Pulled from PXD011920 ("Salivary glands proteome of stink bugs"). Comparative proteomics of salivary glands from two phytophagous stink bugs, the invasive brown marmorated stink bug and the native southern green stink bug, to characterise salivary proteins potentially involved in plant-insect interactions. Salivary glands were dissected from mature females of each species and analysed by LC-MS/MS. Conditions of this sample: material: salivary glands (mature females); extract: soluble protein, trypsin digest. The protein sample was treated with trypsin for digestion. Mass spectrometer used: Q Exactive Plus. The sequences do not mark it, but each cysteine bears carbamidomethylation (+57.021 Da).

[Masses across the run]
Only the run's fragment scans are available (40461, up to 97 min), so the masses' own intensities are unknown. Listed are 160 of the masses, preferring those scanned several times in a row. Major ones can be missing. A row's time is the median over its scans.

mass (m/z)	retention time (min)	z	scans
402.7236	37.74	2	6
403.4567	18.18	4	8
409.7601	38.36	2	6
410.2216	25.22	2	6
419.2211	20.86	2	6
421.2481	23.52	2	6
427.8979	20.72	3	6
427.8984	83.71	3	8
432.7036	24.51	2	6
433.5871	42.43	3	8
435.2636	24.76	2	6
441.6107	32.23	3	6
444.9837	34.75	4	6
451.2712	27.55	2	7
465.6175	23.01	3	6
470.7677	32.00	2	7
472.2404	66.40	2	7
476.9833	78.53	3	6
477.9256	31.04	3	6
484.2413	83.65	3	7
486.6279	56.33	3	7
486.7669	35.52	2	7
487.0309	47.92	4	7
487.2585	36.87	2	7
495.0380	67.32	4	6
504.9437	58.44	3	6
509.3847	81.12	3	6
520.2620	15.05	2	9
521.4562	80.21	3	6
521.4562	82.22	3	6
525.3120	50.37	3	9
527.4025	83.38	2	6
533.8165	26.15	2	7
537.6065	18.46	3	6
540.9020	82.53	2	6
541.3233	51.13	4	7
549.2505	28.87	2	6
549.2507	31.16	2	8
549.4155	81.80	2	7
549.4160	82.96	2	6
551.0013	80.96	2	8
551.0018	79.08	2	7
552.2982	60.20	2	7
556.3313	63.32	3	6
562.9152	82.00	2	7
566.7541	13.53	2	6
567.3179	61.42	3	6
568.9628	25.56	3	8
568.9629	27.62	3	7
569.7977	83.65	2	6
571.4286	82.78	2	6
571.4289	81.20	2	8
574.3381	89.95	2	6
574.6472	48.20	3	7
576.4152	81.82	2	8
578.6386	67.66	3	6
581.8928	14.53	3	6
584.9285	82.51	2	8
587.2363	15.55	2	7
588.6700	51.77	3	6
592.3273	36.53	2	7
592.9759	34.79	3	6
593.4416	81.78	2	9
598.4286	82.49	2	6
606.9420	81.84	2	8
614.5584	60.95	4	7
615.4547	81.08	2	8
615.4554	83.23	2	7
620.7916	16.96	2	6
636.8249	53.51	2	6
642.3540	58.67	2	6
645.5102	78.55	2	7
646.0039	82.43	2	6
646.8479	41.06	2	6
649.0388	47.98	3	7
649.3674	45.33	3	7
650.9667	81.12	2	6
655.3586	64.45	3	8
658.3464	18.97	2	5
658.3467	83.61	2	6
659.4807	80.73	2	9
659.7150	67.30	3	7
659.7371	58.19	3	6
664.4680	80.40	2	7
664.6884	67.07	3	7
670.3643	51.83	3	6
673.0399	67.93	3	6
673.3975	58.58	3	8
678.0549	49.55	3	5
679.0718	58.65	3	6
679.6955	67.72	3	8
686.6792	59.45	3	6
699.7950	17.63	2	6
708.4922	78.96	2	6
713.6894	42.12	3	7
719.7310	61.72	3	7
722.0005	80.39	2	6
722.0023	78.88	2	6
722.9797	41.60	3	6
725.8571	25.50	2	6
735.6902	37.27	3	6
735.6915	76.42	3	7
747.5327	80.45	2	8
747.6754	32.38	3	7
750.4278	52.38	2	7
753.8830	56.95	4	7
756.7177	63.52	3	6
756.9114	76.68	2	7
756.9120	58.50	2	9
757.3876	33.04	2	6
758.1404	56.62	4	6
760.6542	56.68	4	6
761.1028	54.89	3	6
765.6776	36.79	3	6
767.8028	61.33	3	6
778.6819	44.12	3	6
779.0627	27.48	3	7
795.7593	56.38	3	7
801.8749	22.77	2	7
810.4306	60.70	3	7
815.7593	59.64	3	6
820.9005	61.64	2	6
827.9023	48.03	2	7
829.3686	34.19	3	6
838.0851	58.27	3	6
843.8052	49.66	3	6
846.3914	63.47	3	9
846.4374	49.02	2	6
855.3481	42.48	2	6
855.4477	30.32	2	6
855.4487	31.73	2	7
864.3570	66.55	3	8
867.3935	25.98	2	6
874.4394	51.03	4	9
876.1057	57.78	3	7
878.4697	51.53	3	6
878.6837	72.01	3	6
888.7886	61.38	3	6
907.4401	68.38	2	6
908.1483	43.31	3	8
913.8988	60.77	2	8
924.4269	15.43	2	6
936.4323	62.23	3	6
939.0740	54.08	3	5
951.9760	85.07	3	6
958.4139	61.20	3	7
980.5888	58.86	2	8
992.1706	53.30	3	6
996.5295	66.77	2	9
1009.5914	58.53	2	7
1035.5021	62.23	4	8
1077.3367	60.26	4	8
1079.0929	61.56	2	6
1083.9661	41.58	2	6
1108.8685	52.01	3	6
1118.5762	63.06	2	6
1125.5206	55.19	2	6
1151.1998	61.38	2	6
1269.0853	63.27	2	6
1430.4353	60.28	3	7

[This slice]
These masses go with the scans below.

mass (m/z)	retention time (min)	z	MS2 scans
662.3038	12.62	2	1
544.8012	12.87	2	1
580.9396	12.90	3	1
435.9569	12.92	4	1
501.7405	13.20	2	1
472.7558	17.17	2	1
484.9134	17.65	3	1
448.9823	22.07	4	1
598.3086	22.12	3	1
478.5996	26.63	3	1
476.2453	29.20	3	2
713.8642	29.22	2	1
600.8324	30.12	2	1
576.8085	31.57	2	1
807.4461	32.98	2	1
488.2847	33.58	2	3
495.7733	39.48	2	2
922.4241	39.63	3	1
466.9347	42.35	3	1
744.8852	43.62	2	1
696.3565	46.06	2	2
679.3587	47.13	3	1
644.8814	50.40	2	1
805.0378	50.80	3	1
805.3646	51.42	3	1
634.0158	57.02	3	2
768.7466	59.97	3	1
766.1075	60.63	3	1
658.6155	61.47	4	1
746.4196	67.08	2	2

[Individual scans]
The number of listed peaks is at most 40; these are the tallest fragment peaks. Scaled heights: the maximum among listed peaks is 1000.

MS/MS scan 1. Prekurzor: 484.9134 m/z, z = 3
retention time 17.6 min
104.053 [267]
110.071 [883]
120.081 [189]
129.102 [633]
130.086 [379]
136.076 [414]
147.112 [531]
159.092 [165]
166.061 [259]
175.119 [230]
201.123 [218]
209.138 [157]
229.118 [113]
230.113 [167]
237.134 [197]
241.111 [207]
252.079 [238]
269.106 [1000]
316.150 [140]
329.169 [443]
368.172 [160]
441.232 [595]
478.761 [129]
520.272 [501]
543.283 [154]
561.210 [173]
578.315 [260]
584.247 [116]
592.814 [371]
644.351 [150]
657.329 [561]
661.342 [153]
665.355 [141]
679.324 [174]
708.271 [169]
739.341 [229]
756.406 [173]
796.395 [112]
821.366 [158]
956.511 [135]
Best candidate: MHVESLVHGNTTK
Certainty: secure
Not ruled out: none
Labelled peaks: 147.11 y1; 520.27 y5; 657.33 y6; 329.17 y6^2; 956.51 y9; 478.76 y9^2; 543.28 y10^2; 592.81 y11^2; 661.34 y12^2; 441.23 y12^3; 269.11 b2; 368.17 b3; 584.25 b5; 796.40 b7; 129.10 y1-H2O; 130.09 y1-NH3; 679.32 b6-H2O; 241.11 a2; 201.12 int(SL); 209.14 int(HV-CO); 229.12 int(VE); 237.13 int(HV); 316.15 int(VES); 104.05 immonium M; 110.07 immonium H

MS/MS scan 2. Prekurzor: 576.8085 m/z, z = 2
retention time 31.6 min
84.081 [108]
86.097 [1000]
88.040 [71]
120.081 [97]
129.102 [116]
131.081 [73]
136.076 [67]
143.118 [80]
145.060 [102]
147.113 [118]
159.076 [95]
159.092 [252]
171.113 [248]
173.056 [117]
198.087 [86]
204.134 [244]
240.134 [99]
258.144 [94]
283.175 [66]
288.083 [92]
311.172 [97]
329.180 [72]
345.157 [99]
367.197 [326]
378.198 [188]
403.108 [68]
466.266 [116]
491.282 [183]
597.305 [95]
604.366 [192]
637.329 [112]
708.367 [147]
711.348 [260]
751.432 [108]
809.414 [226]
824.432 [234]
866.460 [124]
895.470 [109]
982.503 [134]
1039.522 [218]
Best candidate: LGSALNMVYGK
Certainty: secure
Not ruled out: none
Labelled peaks: 147.11 y1; 204.13 y2; 367.20 y3; 466.27 y4; 597.31 y5; 711.35 y6; 824.43 y7; 895.47 y8; 982.50 y9; 1039.52 y10; 171.11 b2; 258.14 b3; 329.18 b4; 129.10 y1-H2O; 240.13 b3-H2O; 311.17 b4-H2O; 143.12 a2; 131.08 int(SA-CO); 145.06 int(GS); 159.08 int(SA); 345.16 int(NMV); 84.08 immonium K-NH3; 86.10 immonium L/I; 136.08 immonium Y

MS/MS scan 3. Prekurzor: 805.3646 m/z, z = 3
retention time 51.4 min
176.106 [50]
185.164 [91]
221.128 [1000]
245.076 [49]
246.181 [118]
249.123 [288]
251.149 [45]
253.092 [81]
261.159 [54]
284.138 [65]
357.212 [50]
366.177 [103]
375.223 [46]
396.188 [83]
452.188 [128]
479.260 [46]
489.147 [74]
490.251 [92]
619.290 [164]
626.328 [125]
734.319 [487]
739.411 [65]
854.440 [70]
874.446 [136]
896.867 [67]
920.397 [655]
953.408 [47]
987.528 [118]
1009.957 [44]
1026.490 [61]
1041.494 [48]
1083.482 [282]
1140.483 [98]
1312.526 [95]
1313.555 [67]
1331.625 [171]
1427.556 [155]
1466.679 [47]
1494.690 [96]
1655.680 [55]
Best candidate: TFFLLHDIN(deam)GDGYWDEDEVK
Certainty: secure
Not ruled out: none
Labelled peaks: 246.18 y2; 375.22 y3; 490.25 y4; 619.29 y5; 734.32 y6; 920.40 y7; 1140.48 y9; 1312.53 y11; 1427.56 y12; 1655.68 y14; 896.87 y15^2; 953.41 y16^2; 1009.96 y17^2; 249.12 b2; 396.19 b3; 874.45 b7; 987.53 b8; 1331.63 b12; 1494.69 b13; 357.21 y3-H2O; 452.19 y7-NH3^2; 221.13 a2; 245.08 int(DE); 251.15 int(LH); 253.09 int(HD); 261.16 int(FL); 366.18 int(LHD); 479.26 int(LLHD); 489.15 int(DEDE)

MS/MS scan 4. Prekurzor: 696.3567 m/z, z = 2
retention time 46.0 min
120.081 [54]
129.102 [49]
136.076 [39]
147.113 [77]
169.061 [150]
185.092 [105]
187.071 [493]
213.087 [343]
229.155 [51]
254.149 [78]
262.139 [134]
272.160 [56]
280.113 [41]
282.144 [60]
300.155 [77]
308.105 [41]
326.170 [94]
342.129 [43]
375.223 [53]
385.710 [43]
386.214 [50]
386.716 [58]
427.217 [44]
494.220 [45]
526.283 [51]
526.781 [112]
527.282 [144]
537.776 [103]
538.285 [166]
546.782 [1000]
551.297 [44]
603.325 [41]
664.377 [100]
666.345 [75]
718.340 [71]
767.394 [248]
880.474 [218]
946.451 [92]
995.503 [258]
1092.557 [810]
Best candidate: EGLPDLTQYLDK
Certainty: secure
Not ruled out: none
Labelled peaks: 147.11 y1; 262.14 y2; 375.22 y3; 538.29 y4; 666.35 y5; 767.39 y6; 880.47 y7; 995.50 y8; 1092.56 y9; 546.78 y9^2; 603.33 y10^2; 187.07 b2; 300.16 b3; 129.10 y1-H2O; 537.78 y9-H2O^2; 169.06 b2-H2O; 282.14 b3-H2O; 494.22 b5-H2O; 272.16 a3; 185.09 int(PD-CO); 213.09 int(PD); 326.17 int(LPD); 427.22 int(PDLT); 718.34 int(PDLTQY); 136.08 immonium Y

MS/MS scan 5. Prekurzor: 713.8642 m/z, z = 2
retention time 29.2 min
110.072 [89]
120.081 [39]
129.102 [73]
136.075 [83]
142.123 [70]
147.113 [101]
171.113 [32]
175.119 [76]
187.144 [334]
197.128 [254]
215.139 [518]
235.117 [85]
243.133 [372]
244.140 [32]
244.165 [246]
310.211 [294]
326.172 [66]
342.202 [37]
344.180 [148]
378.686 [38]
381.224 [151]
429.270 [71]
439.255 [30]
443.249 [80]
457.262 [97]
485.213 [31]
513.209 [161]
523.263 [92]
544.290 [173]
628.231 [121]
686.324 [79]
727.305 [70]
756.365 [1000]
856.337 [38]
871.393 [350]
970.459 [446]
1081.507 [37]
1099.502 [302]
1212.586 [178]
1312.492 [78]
Best candidate: LTLEVDPDYHPK
Certainty: secure
Not ruled out: none
Labelled peaks: 147.11 y1; 244.17 y2; 381.22 y3; 544.29 y4; 756.37 y6; 378.69 y6^2; 871.39 y7; 970.46 y8; 1099.50 y9; 1212.59 y10; 215.14 b2; 457.26 b4; 129.10 y1-H2O; 197.13 b2-H2O; 310.21 b3-H2O; 439.26 b4-H2O; 187.14 a2; 429.27 a4; 235.12 int(HP); 243.13 int(LE); 326.17 int(TLE-H2O); 342.20 int(LEV); 344.18 int(TLE); 443.25 int(TLEV); 513.21 int(PDYH); 110.07 immonium H; 136.08 immonium Y

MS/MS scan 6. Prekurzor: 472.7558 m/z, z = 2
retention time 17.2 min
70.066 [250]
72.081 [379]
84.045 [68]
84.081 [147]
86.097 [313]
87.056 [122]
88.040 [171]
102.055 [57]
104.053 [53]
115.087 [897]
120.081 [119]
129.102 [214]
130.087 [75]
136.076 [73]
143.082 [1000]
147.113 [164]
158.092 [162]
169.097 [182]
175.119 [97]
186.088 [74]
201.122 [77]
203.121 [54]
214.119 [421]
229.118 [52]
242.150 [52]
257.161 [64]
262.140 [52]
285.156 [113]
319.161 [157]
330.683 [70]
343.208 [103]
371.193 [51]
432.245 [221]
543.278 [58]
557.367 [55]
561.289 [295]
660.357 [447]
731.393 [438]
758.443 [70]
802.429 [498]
Best candidate: AAAAVELGDK
Certainty: secure
Not ruled out: none
Labelled peaks: 147.11 y1; 262.14 y2; 319.16 y3; 432.25 y4; 561.29 y5; 660.36 y6; 330.68 y6^2; 731.39 y7; 802.43 y8; 143.08 b2; 214.12 b3; 285.16 b4; 129.10 y1-H2O; 130.09 y1-NH3; 543.28 y5-H2O; 115.09 a2; 257.16 a4; 201.12 int(VE-CO); 229.12 int(VE); 242.15 int(AAV); 371.19 int(AAVE); 72.08 immonium V; 84.05 immonium E-H2O; 84.08 immonium K-NH3; 86.10 immonium L/I; 88.04 immonium D; 102.06 immonium E

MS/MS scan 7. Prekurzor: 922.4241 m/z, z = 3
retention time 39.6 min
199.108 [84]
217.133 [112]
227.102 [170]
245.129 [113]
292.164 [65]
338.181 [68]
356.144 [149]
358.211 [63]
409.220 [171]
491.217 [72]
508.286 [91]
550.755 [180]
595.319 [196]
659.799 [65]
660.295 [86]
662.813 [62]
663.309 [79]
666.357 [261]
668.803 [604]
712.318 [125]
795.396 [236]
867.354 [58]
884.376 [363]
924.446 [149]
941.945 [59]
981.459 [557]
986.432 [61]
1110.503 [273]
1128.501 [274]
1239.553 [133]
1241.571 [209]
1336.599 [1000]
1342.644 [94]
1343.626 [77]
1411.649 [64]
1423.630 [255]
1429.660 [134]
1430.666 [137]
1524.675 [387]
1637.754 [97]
Best candidate: YKFDESNPFITSPEEGEEASVAYR
Certainty: secure
Not ruled out: none
Labelled peaks: 338.18 y2; 409.22 y3; 508.29 y4; 595.32 y5; 666.36 y6; 795.40 y7; 924.45 y8; 981.46 y9; 1110.50 y10; 1239.55 y11; 1336.60 y12; 668.80 y12^2; 1423.63 y13; 712.32 y13^2; 1524.68 y14; 1637.75 y15; 292.16 b2; 884.38 b7; 491.22 b8^2; 1128.50 b9; 1241.57 b10; 1429.66 b12; 659.80 y12-H2O^2; 660.30 y12-NH3^2; 867.35 b7-NH3; 662.81 b11-H2O^2; 663.31 b11-NH3^2; 1411.65 b12-H2O; 199.11 int(PE-CO); 217.13 int(PF-CO); 227.10 int(PE); 245.13 int(PF); 356.14 int(PEE); 358.21 int(PFI); 1430.67 b12 M+1

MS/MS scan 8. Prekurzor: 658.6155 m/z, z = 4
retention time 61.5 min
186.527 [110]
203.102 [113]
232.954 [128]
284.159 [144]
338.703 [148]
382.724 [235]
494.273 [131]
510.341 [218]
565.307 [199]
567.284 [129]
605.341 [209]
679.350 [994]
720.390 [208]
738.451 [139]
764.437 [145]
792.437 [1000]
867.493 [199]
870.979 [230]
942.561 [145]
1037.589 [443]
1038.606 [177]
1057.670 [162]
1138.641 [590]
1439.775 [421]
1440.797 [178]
Best candidate: AATHLANIVTTVSDVTGLEVEHLLK
Certainty: probable
Not ruled out: none
Labelled peaks: 510.34 y4; 738.45 y6; 867.49 y7; 1037.59 y9; 1138.64 y10; 1439.78 y13; 720.39 y13^2; 870.98 y16^2; 494.27 b5; 565.31 b6; 679.35 b7; 792.44 b8; 764.44 a8; 203.10 int(TT)

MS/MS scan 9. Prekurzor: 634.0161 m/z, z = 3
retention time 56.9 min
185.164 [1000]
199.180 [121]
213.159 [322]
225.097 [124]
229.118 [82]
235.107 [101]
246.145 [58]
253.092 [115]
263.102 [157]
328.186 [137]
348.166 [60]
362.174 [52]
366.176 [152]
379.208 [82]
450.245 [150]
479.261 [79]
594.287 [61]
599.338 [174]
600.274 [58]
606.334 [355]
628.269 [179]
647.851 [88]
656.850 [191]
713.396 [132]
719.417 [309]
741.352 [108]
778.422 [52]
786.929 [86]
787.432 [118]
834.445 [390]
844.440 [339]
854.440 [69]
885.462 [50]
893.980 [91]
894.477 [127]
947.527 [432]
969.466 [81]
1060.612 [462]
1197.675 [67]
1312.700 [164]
Best candidate: VVEFLDHLIDLGVAGFR
Certainty: secure
Not ruled out: none
Labelled peaks: 379.21 y3; 450.25 y4; 606.33 y6; 719.42 y7; 834.45 y8; 947.53 y9; 1060.61 y10; 1197.68 y11; 599.34 y11^2; 1312.70 y12; 656.85 y12^2; 713.40 y13^2; 786.93 y14^2; 328.19 b3; 647.85 b11^2; 778.42 y14-NH3^2; 225.10 int(DH-CO); 229.12 int(VE); 253.09 int(DH); 366.18 int(LDH); 479.26 int(LDHL); 787.43 y14^2 M+1

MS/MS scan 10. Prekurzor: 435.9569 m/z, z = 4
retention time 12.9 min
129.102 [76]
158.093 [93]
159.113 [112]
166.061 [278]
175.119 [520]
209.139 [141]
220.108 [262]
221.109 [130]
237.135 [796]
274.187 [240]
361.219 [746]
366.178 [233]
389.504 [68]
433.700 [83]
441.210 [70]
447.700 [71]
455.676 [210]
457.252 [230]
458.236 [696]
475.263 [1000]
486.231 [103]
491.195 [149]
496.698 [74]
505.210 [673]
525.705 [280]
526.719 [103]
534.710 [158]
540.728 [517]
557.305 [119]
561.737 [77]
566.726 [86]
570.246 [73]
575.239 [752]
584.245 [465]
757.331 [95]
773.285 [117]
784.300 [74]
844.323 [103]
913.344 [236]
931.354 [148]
Best candidate: VHEYNNHDASVNSVR
Certainty: secure
Not ruled out: none
Labelled peaks: 175.12 y1; 274.19 y2; 361.22 y3; 475.26 y4; 237.14 b2; 366.18 b3; 757.33 b6; 447.70 b7^2; 505.21 b8^2; 540.73 b9^2; 584.25 b10^2; 158.09 y1-NH3; 457.25 y4-H2O; 458.24 y4-NH3; 557.31 y5-NH3; 496.70 b8-NH3^2; 575.24 b10-H2O^2; 209.14 a2

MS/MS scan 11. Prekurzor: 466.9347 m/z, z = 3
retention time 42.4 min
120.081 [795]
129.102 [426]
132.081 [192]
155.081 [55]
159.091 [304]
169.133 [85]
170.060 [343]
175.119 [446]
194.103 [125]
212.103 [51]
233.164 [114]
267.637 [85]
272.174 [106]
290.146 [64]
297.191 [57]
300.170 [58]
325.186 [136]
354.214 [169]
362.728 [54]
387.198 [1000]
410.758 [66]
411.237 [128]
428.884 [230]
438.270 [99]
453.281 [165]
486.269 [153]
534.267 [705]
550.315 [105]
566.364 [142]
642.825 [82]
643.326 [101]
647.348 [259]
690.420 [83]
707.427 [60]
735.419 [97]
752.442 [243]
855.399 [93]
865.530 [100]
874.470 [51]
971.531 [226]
Best candidate: WLKPGGLLFPDR
Certainty: secure
Not ruled out: none
Labelled peaks: 175.12 y1; 290.15 y2; 387.20 y3; 194.10 y3^2; 534.27 y4; 267.64 y4^2; 647.35 y5; 874.47 y8; 971.53 y9; 486.27 y9^2; 550.32 y10^2; 300.17 b2; 752.44 b7; 865.53 b8; 411.24 b3-NH3; 735.42 b7-NH3; 272.17 a2; 155.08 int(PG); 212.10 int(PGG); 325.19 int(PGGL); 438.27 int(PGGLL); 120.08 immonium F; 159.09 immonium W

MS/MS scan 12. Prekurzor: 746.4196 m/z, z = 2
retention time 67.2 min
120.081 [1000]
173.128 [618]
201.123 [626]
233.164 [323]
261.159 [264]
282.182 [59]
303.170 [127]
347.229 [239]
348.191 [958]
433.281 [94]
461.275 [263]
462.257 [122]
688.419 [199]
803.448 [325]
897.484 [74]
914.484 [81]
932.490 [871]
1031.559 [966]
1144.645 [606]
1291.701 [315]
Best candidate: SLFLVEDLIDSIK
Certainty: secure
Not ruled out: none
Labelled peaks: 347.23 y3; 462.26 y4; 688.42 y6; 803.45 y7; 932.49 y8; 1031.56 y9; 1144.65 y10; 1291.70 y11; 201.12 b2; 348.19 b3; 461.28 b4; 914.48 y8-H2O; 173.13 a2; 433.28 a4; 233.16 int(LF-CO); 261.16 int(LF); 120.08 immonium F

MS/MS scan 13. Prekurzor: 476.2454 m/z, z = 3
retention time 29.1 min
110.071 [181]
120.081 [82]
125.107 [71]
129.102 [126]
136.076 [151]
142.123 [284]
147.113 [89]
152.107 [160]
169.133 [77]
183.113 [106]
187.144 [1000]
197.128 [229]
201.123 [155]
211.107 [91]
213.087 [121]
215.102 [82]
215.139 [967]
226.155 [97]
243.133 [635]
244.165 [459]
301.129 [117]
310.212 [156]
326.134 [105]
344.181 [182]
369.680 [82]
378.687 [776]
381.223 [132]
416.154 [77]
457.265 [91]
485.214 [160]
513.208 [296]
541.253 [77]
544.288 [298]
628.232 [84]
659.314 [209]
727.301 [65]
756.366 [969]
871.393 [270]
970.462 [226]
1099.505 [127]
Same neutral mass as scan 5, in a different charge state and at about the same time. The peaks in common include scan 5's y2, y3, y4, y6, y6^2, y7, y8 and y9.
Best candidate: LTLEVDPDYHPK
Certainty: secure
Not ruled out: none
Labelled peaks: 147.11 y1; 244.17 y2; 381.22 y3; 544.29 y4; 659.31 y5; 756.37 y6; 378.69 y6^2; 871.39 y7; 970.46 y8; 1099.51 y9; 215.14 b2; 457.27 b4; 129.10 y1-H2O; 226.16 y2-H2O; 369.68 y6-H2O^2; 541.25 y9-H2O^2; 197.13 b2-H2O; 310.21 b3-H2O; 187.14 a2; 213.09 int(DP); 215.10 int(VD); 243.13 int(LE); 301.13 int(YH); 344.18 int(TLE); 416.15 int(DYH); 513.21 int(PDYH); 110.07 immonium H; 136.08 immonium Y

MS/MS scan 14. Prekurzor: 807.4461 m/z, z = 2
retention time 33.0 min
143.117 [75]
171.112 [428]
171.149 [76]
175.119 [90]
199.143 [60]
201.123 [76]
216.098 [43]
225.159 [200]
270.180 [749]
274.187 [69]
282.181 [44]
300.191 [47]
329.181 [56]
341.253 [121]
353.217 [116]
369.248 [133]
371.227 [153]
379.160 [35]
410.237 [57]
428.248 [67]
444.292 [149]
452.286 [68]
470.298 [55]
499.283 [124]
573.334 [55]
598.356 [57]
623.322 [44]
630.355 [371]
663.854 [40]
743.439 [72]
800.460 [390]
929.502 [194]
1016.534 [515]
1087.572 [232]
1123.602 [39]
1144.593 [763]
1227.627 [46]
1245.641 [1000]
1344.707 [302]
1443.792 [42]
Best candidate: VAVVTGASEGIGEGIVR
Certainty: secure
Not ruled out: none
Labelled peaks: 175.12 y1; 274.19 y2; 444.29 y4; 573.33 y5; 630.36 y6; 743.44 y7; 800.46 y8; 929.50 y9; 1016.53 y10; 1087.57 y11; 1144.59 y12; 1245.64 y13; 623.32 y13^2; 1344.71 y14; 171.11 b2; 270.18 b3; 369.25 b4; 470.30 b5; 598.36 b7; 1227.63 b14; 663.85 y14-H2O^2; 452.29 b5-H2O; 143.12 a2; 341.25 a4; 171.15 int(VV-CO); 199.14 int(VV); 201.12 int(VT); 216.10 int(GAS); 282.18 int(VVT-H2O); 300.19 int(VVT); 329.18 int(VTGA); 371.23 int(AVVT)

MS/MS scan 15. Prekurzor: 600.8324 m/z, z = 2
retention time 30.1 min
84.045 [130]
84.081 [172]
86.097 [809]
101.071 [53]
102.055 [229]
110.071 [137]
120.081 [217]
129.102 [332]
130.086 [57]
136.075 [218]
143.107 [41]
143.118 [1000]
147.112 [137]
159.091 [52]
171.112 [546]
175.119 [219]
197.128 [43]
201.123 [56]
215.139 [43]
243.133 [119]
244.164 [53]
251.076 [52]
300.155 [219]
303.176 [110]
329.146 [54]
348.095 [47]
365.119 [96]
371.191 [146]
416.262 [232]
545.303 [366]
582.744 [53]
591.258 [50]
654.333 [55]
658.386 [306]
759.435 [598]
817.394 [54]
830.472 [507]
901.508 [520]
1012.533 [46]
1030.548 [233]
Best candidate: GIEAATLELQR
Certainty: secure
Not ruled out: none
Labelled peaks: 175.12 y1; 303.18 y2; 416.26 y3; 545.30 y4; 658.39 y5; 759.44 y6; 830.47 y7; 901.51 y8; 1030.55 y9; 171.11 b2; 300.16 b3; 371.19 b4; 1012.53 y9-H2O; 143.12 a2; 197.13 int(TL-H2O); 215.14 int(TL); 243.13 int(IE); 84.05 immonium E-H2O; 86.10 immonium L/I; 101.07 immonium Q; 102.06 immonium E

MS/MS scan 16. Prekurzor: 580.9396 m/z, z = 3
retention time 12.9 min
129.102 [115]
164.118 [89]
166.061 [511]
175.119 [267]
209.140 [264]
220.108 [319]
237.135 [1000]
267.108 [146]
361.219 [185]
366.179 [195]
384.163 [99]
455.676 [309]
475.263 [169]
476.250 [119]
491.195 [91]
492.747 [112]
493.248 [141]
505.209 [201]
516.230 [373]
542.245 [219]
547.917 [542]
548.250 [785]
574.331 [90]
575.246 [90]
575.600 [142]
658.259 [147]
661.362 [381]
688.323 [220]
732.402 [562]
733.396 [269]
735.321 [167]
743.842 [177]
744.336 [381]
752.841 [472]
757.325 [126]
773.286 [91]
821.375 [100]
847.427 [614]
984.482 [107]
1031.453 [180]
Same neutral mass as scan 10, at another charge and at about the same time. Recurring here: that scan's b2, b3, b6, b8^2, y1, y3 and y4.
Best candidate: VHEYNNHDASVNSVR
Certainty: secure
Not ruled out: none
Labelled peaks: 175.12 y1; 361.22 y3; 475.26 y4; 574.33 y5; 661.36 y6; 732.40 y7; 847.43 y8; 984.48 y9; 492.75 y9^2; 688.32 y12^2; 752.84 y13^2; 821.38 y14^2; 547.92 y14^3; 237.14 b2; 366.18 b3; 757.33 b6; 505.21 b8^2; 743.84 y13-H2O^2; 744.34 y13-NH3^2; 575.25 b10-H2O^2; 209.14 a2; 267.11 int(HE); 548.25 y14^3 M+1

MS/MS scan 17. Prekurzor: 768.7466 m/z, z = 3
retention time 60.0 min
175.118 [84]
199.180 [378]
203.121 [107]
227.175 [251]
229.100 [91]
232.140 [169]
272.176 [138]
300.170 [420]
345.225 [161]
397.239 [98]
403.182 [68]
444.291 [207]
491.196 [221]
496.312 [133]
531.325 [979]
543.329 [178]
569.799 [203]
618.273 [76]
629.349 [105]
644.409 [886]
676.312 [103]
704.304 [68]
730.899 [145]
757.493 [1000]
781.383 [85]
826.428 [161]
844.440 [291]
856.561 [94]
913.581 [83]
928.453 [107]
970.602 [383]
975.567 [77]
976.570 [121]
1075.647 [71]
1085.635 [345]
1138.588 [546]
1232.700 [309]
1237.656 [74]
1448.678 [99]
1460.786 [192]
Best candidate: IITSVDSQPMFDGGVLISVLGR
Certainty: secure
Not ruled out: none
Labelled peaks: 175.12 y1; 232.14 y2; 345.23 y3; 444.29 y4; 531.33 y5; 644.41 y6; 757.49 y7; 856.56 y8; 913.58 y9; 970.60 y10; 1085.64 y11; 1232.70 y12; 1460.79 y14; 730.90 y14^2; 227.18 b2; 629.35 b6; 844.44 b8; 1448.68 b14; 496.31 b5-H2O; 826.43 b8-H2O; 199.18 a2; 229.10 int(PM); 403.18 int(TSVD); 491.20 int(PMFD)

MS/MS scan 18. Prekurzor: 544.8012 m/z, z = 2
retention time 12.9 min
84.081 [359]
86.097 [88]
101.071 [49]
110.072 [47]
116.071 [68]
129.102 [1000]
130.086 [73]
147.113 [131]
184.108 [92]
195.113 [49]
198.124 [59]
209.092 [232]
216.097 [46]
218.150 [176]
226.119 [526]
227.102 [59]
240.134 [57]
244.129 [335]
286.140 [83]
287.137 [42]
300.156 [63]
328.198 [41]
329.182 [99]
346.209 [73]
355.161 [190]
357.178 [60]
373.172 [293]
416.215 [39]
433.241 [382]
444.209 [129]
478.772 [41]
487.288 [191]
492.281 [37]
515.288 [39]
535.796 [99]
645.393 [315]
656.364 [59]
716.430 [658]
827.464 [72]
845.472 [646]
Best candidate: no peptide assigned

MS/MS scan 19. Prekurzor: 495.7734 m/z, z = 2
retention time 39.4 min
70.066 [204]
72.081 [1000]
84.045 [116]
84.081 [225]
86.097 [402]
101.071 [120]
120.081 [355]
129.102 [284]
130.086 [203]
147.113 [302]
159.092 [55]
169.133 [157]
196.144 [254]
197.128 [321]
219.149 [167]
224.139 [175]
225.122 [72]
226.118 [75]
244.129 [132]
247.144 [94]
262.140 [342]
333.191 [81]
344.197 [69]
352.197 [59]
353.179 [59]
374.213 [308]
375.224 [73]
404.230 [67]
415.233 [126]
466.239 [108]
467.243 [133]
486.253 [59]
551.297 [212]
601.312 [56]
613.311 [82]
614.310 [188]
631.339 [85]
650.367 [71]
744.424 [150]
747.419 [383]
Best candidate: SGVPVFAWK
Certainty: secure
Not ruled out: none
Labelled peaks: 147.11 y1; 333.19 y2; 404.23 y3; 551.30 y4; 650.37 y5; 747.42 y6; 374.21 y6^2; 244.13 b3; 129.10 y1-H2O; 130.09 y1-NH3; 415.23 y7-NH3^2; 226.12 b3-H2O; 169.13 int(VP-CO); 197.13 int(VP); 219.15 int(VF-CO); 247.14 int(VF); 344.20 int(PVF); 601.31 int(PVFAW); 70.07 immonium P; 72.08 immonium V; 84.08 immonium K-NH3; 120.08 immonium F; 159.09 immonium W

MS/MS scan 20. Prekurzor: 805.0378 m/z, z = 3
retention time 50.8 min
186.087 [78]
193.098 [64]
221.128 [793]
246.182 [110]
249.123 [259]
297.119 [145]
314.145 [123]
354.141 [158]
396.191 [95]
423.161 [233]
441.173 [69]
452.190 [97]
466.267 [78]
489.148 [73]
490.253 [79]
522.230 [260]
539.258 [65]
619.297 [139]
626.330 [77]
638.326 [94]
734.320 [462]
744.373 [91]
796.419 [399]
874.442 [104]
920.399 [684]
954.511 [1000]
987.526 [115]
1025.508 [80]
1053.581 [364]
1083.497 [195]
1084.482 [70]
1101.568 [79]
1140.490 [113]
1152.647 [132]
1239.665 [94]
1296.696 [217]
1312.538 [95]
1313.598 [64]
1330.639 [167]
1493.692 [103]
Compared with scan 3, this peptide measures about 0.98 Da lighter. The peaks in common include that scan's b8, y2, y4, y5, y6, y7, y9 and y11. Shifted by that mass: scan 3's b12 to 1330.64, b13 to 1493.69.
Best candidate: TFFLLHDINGDGYWDEDEVK
Certainty: secure
Not ruled out: none
Labelled peaks: 246.18 y2; 490.25 y4; 619.30 y5; 734.32 y6; 920.40 y7; 1140.49 y9; 1312.54 y11; 249.12 b2; 396.19 b3; 874.44 b7; 987.53 b8; 1101.57 b9; 1330.64 b12; 1493.69 b13; 1084.48 b18^2; 452.19 y7-NH3^2; 1313.60 b12-NH3; 221.13 a2; 489.15 int(DEDE)

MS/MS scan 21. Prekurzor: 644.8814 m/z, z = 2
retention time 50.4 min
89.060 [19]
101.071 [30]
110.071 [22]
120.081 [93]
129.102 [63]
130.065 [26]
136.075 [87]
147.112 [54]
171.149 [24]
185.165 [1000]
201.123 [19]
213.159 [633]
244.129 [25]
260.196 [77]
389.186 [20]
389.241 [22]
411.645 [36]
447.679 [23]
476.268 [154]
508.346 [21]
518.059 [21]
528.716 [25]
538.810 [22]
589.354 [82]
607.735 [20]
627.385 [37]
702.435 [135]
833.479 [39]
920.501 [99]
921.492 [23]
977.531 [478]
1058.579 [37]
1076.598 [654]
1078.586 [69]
Best candidate: LVVGSMLLSELK
Certainty: secure
Not ruled out: none
Labelled peaks: 147.11 y1; 260.20 y2; 389.24 y3; 476.27 y4; 589.35 y5; 702.44 y6; 833.48 y7; 977.53 y9; 1076.60 y10; 213.16 b2; 129.10 y1-H2O; 185.17 a2; 201.12 int(LS); 244.13 int(VGS); 389.19 int(GSML)

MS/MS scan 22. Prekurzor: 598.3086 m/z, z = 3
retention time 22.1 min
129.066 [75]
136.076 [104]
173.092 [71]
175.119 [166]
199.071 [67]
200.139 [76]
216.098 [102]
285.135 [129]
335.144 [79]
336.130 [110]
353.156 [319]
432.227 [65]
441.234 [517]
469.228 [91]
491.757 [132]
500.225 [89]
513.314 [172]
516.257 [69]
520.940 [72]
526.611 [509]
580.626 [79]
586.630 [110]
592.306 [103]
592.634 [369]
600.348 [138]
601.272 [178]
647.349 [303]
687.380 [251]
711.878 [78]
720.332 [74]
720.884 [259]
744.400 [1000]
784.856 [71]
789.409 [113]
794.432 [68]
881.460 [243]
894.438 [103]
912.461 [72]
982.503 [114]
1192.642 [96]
Best candidate: TNHFTPLTHGSSPLQR
Certainty: secure
Not ruled out: none
Labelled peaks: 175.12 y1; 513.31 y4; 600.35 y5; 687.38 y6; 744.40 y7; 881.46 y8; 441.23 y8^2; 982.50 y9; 491.76 y9^2; 1192.64 y11; 647.35 y12^2; 720.88 y13^2; 789.41 y14^2; 526.61 y14^3; 216.10 b2; 353.16 b3; 500.23 b4; 601.27 b5; 912.46 b8; 432.23 y8-H2O^2; 711.88 y13-H2O^2; 199.07 b2-NH3; 335.14 b3-H2O; 336.13 b3-NH3; 516.26 b9-H2O^2; 592.31 p-H2O^3; 592.63 p-NH3^3; 285.14 int(HF)

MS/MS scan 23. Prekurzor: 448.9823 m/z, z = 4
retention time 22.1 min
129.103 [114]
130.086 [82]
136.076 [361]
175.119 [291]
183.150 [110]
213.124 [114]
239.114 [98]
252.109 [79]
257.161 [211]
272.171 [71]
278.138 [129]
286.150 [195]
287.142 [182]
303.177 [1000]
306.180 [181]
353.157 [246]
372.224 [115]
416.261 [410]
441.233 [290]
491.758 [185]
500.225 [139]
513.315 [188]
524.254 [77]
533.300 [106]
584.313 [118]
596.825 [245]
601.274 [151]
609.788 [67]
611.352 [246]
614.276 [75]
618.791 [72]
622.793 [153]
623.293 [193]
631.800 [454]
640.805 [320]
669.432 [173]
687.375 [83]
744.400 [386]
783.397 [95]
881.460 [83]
Same neutral mass as scan 22, at another charge and at about the same time. Recurring here: that scan's b5, y1, y4, y6, y7, y8, y8^2 and y9^2.
Best candidate: TNHFTPLTHGSSPLQR
Certainty: secure
Not ruled out: none
Labelled peaks: 175.12 y1; 303.18 y2; 416.26 y3; 513.32 y4; 257.16 y4^2; 687.38 y6; 744.40 y7; 881.46 y8; 441.23 y8^2; 491.76 y9^2; 596.83 y11^2; 353.16 b3; 500.23 b4; 601.27 b5; 640.81 b12^2; 286.15 y2-NH3; 631.80 b12-H2O^2; 239.11 int(TH); 252.11 int(NH)

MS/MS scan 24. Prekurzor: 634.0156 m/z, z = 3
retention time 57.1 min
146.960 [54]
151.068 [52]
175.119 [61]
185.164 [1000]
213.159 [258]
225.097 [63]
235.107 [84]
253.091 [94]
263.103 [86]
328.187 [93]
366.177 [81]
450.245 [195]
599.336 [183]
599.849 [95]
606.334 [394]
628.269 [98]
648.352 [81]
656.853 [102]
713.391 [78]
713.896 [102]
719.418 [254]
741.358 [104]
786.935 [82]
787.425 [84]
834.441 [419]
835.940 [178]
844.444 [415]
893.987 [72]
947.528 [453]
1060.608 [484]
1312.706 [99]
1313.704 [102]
Same precursor as scan 9 and at about the same time. Shared peaks include scan 9's y8, y9, y10, y11^2, y12, y12^2, y13^2 and y14^2.
Best candidate: VVEFLDHLIDLGVAGFR
Certainty: secure
Not ruled out: none
Labelled peaks: 175.12 y1; 450.25 y4; 606.33 y6; 719.42 y7; 834.44 y8; 947.53 y9; 1060.61 y10; 599.34 y11^2; 1312.71 y12; 656.85 y12^2; 713.39 y13^2; 786.94 y14^2; 328.19 b3; 225.10 int(DH-CO); 253.09 int(DH); 366.18 int(LDH); 713.90 y13^2 M+1; 1313.70 y12 M+1

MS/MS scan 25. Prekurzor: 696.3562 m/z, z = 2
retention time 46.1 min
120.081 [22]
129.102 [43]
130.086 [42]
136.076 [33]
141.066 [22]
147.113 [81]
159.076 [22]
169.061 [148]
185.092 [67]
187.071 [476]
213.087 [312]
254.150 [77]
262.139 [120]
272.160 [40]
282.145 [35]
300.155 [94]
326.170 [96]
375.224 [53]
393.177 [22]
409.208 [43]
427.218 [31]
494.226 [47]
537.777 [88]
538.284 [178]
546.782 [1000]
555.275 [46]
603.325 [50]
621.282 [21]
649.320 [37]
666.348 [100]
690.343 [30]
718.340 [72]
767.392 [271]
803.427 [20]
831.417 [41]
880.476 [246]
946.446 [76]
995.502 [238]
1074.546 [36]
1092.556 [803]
Same precursor as scan 4 and at about the same time. Shared peaks include scan 4's y4, y5, y6, y7, y8, y9, y9^2 and y10^2.
Best candidate: EGLPDLTQYLDK
Certainty: secure
Not ruled out: none
Labelled peaks: 147.11 y1; 262.14 y2; 375.22 y3; 538.28 y4; 666.35 y5; 767.39 y6; 880.48 y7; 995.50 y8; 1092.56 y9; 546.78 y9^2; 603.33 y10^2; 187.07 b2; 300.16 b3; 129.10 y1-H2O; 130.09 y1-NH3; 649.32 y5-NH3; 1074.55 y9-H2O; 537.78 y9-H2O^2; 169.06 b2-H2O; 282.15 b3-H2O; 494.23 b5-H2O; 159.08 a2; 272.16 a3; 185.09 int(PD-CO); 213.09 int(PD); 326.17 int(LPD); 393.18 int(TQY); 427.22 int(PDLT); 555.28 int(PDLTQ); 718.34 int(PDLTQY); 136.08 immonium Y

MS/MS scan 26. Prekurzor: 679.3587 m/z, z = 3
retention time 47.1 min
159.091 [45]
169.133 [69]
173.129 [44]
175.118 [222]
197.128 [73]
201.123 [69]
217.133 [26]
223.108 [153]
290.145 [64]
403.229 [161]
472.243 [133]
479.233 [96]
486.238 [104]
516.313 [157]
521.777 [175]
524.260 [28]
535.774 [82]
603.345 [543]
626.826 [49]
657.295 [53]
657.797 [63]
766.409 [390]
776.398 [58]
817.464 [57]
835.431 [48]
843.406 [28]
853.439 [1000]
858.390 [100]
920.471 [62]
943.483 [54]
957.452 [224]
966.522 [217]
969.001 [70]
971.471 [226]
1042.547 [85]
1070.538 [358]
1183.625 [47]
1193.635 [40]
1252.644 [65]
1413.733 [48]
Best candidate: VPFAAHGYGGLISYSILDR
Certainty: secure
Not ruled out: none
Labelled peaks: 175.12 y1; 290.15 y2; 403.23 y3; 516.31 y4; 603.35 y5; 766.41 y6; 853.44 y7; 966.52 y8; 1413.73 y13; 920.47 y17^2; 969.00 y18^2; 197.13 b2; 843.41 b8; 957.45 b10; 479.23 b10^2; 1070.54 b11; 535.77 b11^2; 1183.63 b12; 835.43 y7-H2O; 1252.64 b13-H2O; 626.83 b13-H2O^2; 169.13 a2; 1042.55 a11; 173.13 int(IS-CO); 201.12 int(IS); 524.26 int(PFAAH)

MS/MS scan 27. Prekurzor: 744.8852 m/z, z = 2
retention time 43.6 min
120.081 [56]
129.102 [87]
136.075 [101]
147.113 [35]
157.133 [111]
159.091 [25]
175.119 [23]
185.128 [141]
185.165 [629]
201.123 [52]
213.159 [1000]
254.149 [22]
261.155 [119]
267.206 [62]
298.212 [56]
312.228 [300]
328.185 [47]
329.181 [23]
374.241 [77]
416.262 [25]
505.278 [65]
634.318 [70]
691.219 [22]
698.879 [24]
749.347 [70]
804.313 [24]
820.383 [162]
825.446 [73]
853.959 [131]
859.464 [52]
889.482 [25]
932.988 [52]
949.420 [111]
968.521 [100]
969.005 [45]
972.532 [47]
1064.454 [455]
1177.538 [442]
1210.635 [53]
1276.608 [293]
Best candidate: VLVLDEADEMLNK
Certainty: secure
Not ruled out: none
Labelled peaks: 147.11 y1; 261.16 y2; 374.24 y3; 505.28 y4; 634.32 y5; 749.35 y6; 820.38 y7; 949.42 y8; 1064.45 y9; 1177.54 y10; 1276.61 y11; 213.16 b2; 312.23 b3; 129.10 y1-H2O; 185.17 a2; 328.19 int(VLD)

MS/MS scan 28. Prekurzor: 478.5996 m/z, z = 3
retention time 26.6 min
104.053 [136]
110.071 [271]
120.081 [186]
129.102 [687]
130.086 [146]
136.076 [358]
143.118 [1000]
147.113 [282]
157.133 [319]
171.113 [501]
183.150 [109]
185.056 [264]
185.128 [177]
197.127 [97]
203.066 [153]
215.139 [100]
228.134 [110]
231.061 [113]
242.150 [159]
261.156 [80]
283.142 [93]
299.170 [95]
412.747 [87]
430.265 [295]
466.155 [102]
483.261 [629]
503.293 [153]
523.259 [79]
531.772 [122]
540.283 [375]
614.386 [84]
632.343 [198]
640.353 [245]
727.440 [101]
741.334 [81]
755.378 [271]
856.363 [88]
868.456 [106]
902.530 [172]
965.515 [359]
Best candidate: AVAINPLDHAAVSR
Certainty: secure
Not ruled out: none
Labelled peaks: 503.29 y5; 640.35 y6; 755.38 y7; 868.46 y8; 965.52 y9; 483.26 y9^2; 540.28 y10^2; 632.34 y12^2; 171.11 b2; 242.15 b3; 531.77 y10-NH3^2; 143.12 a2; 157.13 int(AI-CO); 185.13 int(AI); 228.13 int(IN); 299.17 int(AIN); 110.07 immonium H

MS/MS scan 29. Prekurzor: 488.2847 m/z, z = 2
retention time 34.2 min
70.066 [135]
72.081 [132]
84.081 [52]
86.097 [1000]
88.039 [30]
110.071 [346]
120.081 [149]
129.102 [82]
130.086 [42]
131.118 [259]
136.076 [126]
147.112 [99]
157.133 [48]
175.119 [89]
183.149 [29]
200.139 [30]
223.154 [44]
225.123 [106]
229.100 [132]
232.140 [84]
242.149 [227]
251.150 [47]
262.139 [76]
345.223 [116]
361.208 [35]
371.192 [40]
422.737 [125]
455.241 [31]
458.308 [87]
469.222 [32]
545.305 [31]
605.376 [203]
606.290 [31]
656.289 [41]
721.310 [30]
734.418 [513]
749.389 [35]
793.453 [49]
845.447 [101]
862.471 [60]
Best candidate: LQEFILGR
Certainty: secure
Not ruled out: none
Labelled peaks: 175.12 y1; 232.14 y2; 345.22 y3; 458.31 y4; 605.38 y5; 734.42 y6; 862.47 y7; 242.15 b2; 371.19 b3; 845.45 y7-NH3; 422.74 y7-H2O^2; 225.12 b2-NH3; 86.10 immonium L/I; 120.08 immonium F

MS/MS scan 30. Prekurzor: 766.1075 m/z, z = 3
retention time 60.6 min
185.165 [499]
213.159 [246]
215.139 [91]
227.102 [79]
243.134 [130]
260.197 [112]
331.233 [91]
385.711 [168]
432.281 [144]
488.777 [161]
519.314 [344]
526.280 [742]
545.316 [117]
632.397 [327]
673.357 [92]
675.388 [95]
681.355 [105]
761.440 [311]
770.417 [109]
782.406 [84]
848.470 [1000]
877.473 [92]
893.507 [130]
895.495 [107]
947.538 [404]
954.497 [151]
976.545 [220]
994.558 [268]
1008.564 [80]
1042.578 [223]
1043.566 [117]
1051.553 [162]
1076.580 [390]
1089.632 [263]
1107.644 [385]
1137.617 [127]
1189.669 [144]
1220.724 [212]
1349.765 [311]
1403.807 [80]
Best candidate: LVTEISHLTLLEVSELSTALK
Certainty: secure
Not ruled out: none
Labelled peaks: 260.20 y2; 331.23 y3; 432.28 y4; 519.31 y5; 632.40 y6; 761.44 y7; 848.47 y8; 947.54 y9; 1076.58 y10; 1189.67 y11; 1403.81 y13; 1042.58 y19^2; 213.16 b2; 893.51 b8; 994.56 b9; 1107.64 b10; 1220.72 b11; 1349.77 b12; 675.39 b12^2; 976.55 b9-H2O; 488.78 b9-H2O^2; 1089.63 b10-H2O; 545.32 b10-H2O^2; 185.17 a2; 215.14 int(LT); 243.13 int(EI)

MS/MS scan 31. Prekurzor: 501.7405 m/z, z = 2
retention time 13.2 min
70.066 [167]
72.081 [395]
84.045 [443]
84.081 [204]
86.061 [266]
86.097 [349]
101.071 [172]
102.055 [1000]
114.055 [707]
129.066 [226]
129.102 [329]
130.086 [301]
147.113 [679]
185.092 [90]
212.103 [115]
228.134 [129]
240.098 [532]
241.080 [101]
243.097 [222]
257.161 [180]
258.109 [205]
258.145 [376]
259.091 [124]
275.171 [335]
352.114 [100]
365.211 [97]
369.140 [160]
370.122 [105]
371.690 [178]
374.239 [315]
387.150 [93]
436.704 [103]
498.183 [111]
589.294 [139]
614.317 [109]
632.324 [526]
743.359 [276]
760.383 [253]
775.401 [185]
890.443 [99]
Best candidate: (ac)-AEQEEVQK
Certainty: secure
Not ruled out: none
Labelled peaks: 147.11 y1; 275.17 y2; 374.24 y3; 632.32 y5; 760.38 y6; 114.06 b1; 243.10 b2; 129.10 y1-H2O; 130.09 y1-NH3; 257.16 y2-H2O; 258.15 y2-NH3; 614.32 y5-H2O; 743.36 y6-NH3; 371.69 y6-H2O^2; 436.70 y7-NH3^2; 86.06 a1; 228.13 int(VQ); 240.10 int(EQ-H2O); 241.08 int(EE-H2O); 258.11 int(EQ); 259.09 int(EE); 369.14 int(EQE-H2O); 387.15 int(EQE); 72.08 immonium V; 84.05 immonium E-H2O; 84.08 immonium K-NH3; 101.07 immonium Q; 102.06 immonium E

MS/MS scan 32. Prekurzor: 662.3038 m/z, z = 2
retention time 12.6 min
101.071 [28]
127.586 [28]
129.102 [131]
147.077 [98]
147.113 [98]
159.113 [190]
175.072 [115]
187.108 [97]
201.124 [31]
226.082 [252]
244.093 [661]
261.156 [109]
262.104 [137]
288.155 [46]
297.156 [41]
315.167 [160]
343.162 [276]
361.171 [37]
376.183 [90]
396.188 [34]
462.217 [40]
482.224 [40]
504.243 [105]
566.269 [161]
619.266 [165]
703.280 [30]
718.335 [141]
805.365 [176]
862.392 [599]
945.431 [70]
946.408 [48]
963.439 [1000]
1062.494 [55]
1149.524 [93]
Best candidate: SSSVTGSPDQDNK isolated at M+2
Certainty: probable
Not ruled out: none
Labelled peaks: 147.11 y1; 261.16 y2; 376.18 y3; 504.24 y4; 619.27 y5; 175.07 b2; 262.10 b3; 361.17 b4; 462.22 b5; 946.41 b10; 129.10 y1-H2O; 244.09 b3-H2O; 343.16 b4-H2O; 147.08 a2; 288.16 int(SVT); 101.07 immonium Q

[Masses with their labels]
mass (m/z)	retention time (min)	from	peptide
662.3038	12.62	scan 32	SSSVTGSPDQDNK isolated at M+2
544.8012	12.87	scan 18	not assigned
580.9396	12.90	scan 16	VHEYNNHDASVNSVR
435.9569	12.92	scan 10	VHEYNNHDASVNSVR
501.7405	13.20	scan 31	(ac)-AEQEEVQK
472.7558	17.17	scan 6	AAAAVELGDK
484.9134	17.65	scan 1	MHVESLVHGNTTK
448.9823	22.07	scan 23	TNHFTPLTHGSSPLQR
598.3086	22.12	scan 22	TNHFTPLTHGSSPLQR
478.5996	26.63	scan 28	AVAINPLDHAAVSR
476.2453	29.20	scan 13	LTLEVDPDYHPK
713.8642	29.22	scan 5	LTLEVDPDYHPK
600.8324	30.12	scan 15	GIEAATLELQR
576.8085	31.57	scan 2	LGSALNMVYGK
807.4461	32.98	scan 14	VAVVTGASEGIGEGIVR
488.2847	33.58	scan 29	LQEFILGR
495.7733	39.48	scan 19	SGVPVFAWK
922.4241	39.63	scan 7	YKFDESNPFITSPEEGEEASVAYR
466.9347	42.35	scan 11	WLKPGGLLFPDR
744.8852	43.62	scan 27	VLVLDEADEMLNK
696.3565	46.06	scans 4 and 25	EGLPDLTQYLDK
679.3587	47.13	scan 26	VPFAAHGYGGLISYSILDR
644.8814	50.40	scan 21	LVVGSMLLSELK
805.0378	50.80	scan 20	TFFLLHDINGDGYWDEDEVK
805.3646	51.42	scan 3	TFFLLHDIN(deam)GDGYWDEDEVK
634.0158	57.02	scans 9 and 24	VVEFLDHLIDLGVAGFR
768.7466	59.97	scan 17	IITSVDSQPMFDGGVLISVLGR
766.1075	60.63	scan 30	LVTEISHLTLLEVSELSTALK
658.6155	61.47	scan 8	AATHLANIVTTVSDVTGLEVEHLLK
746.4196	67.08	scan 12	SLFLVEDLIDSIK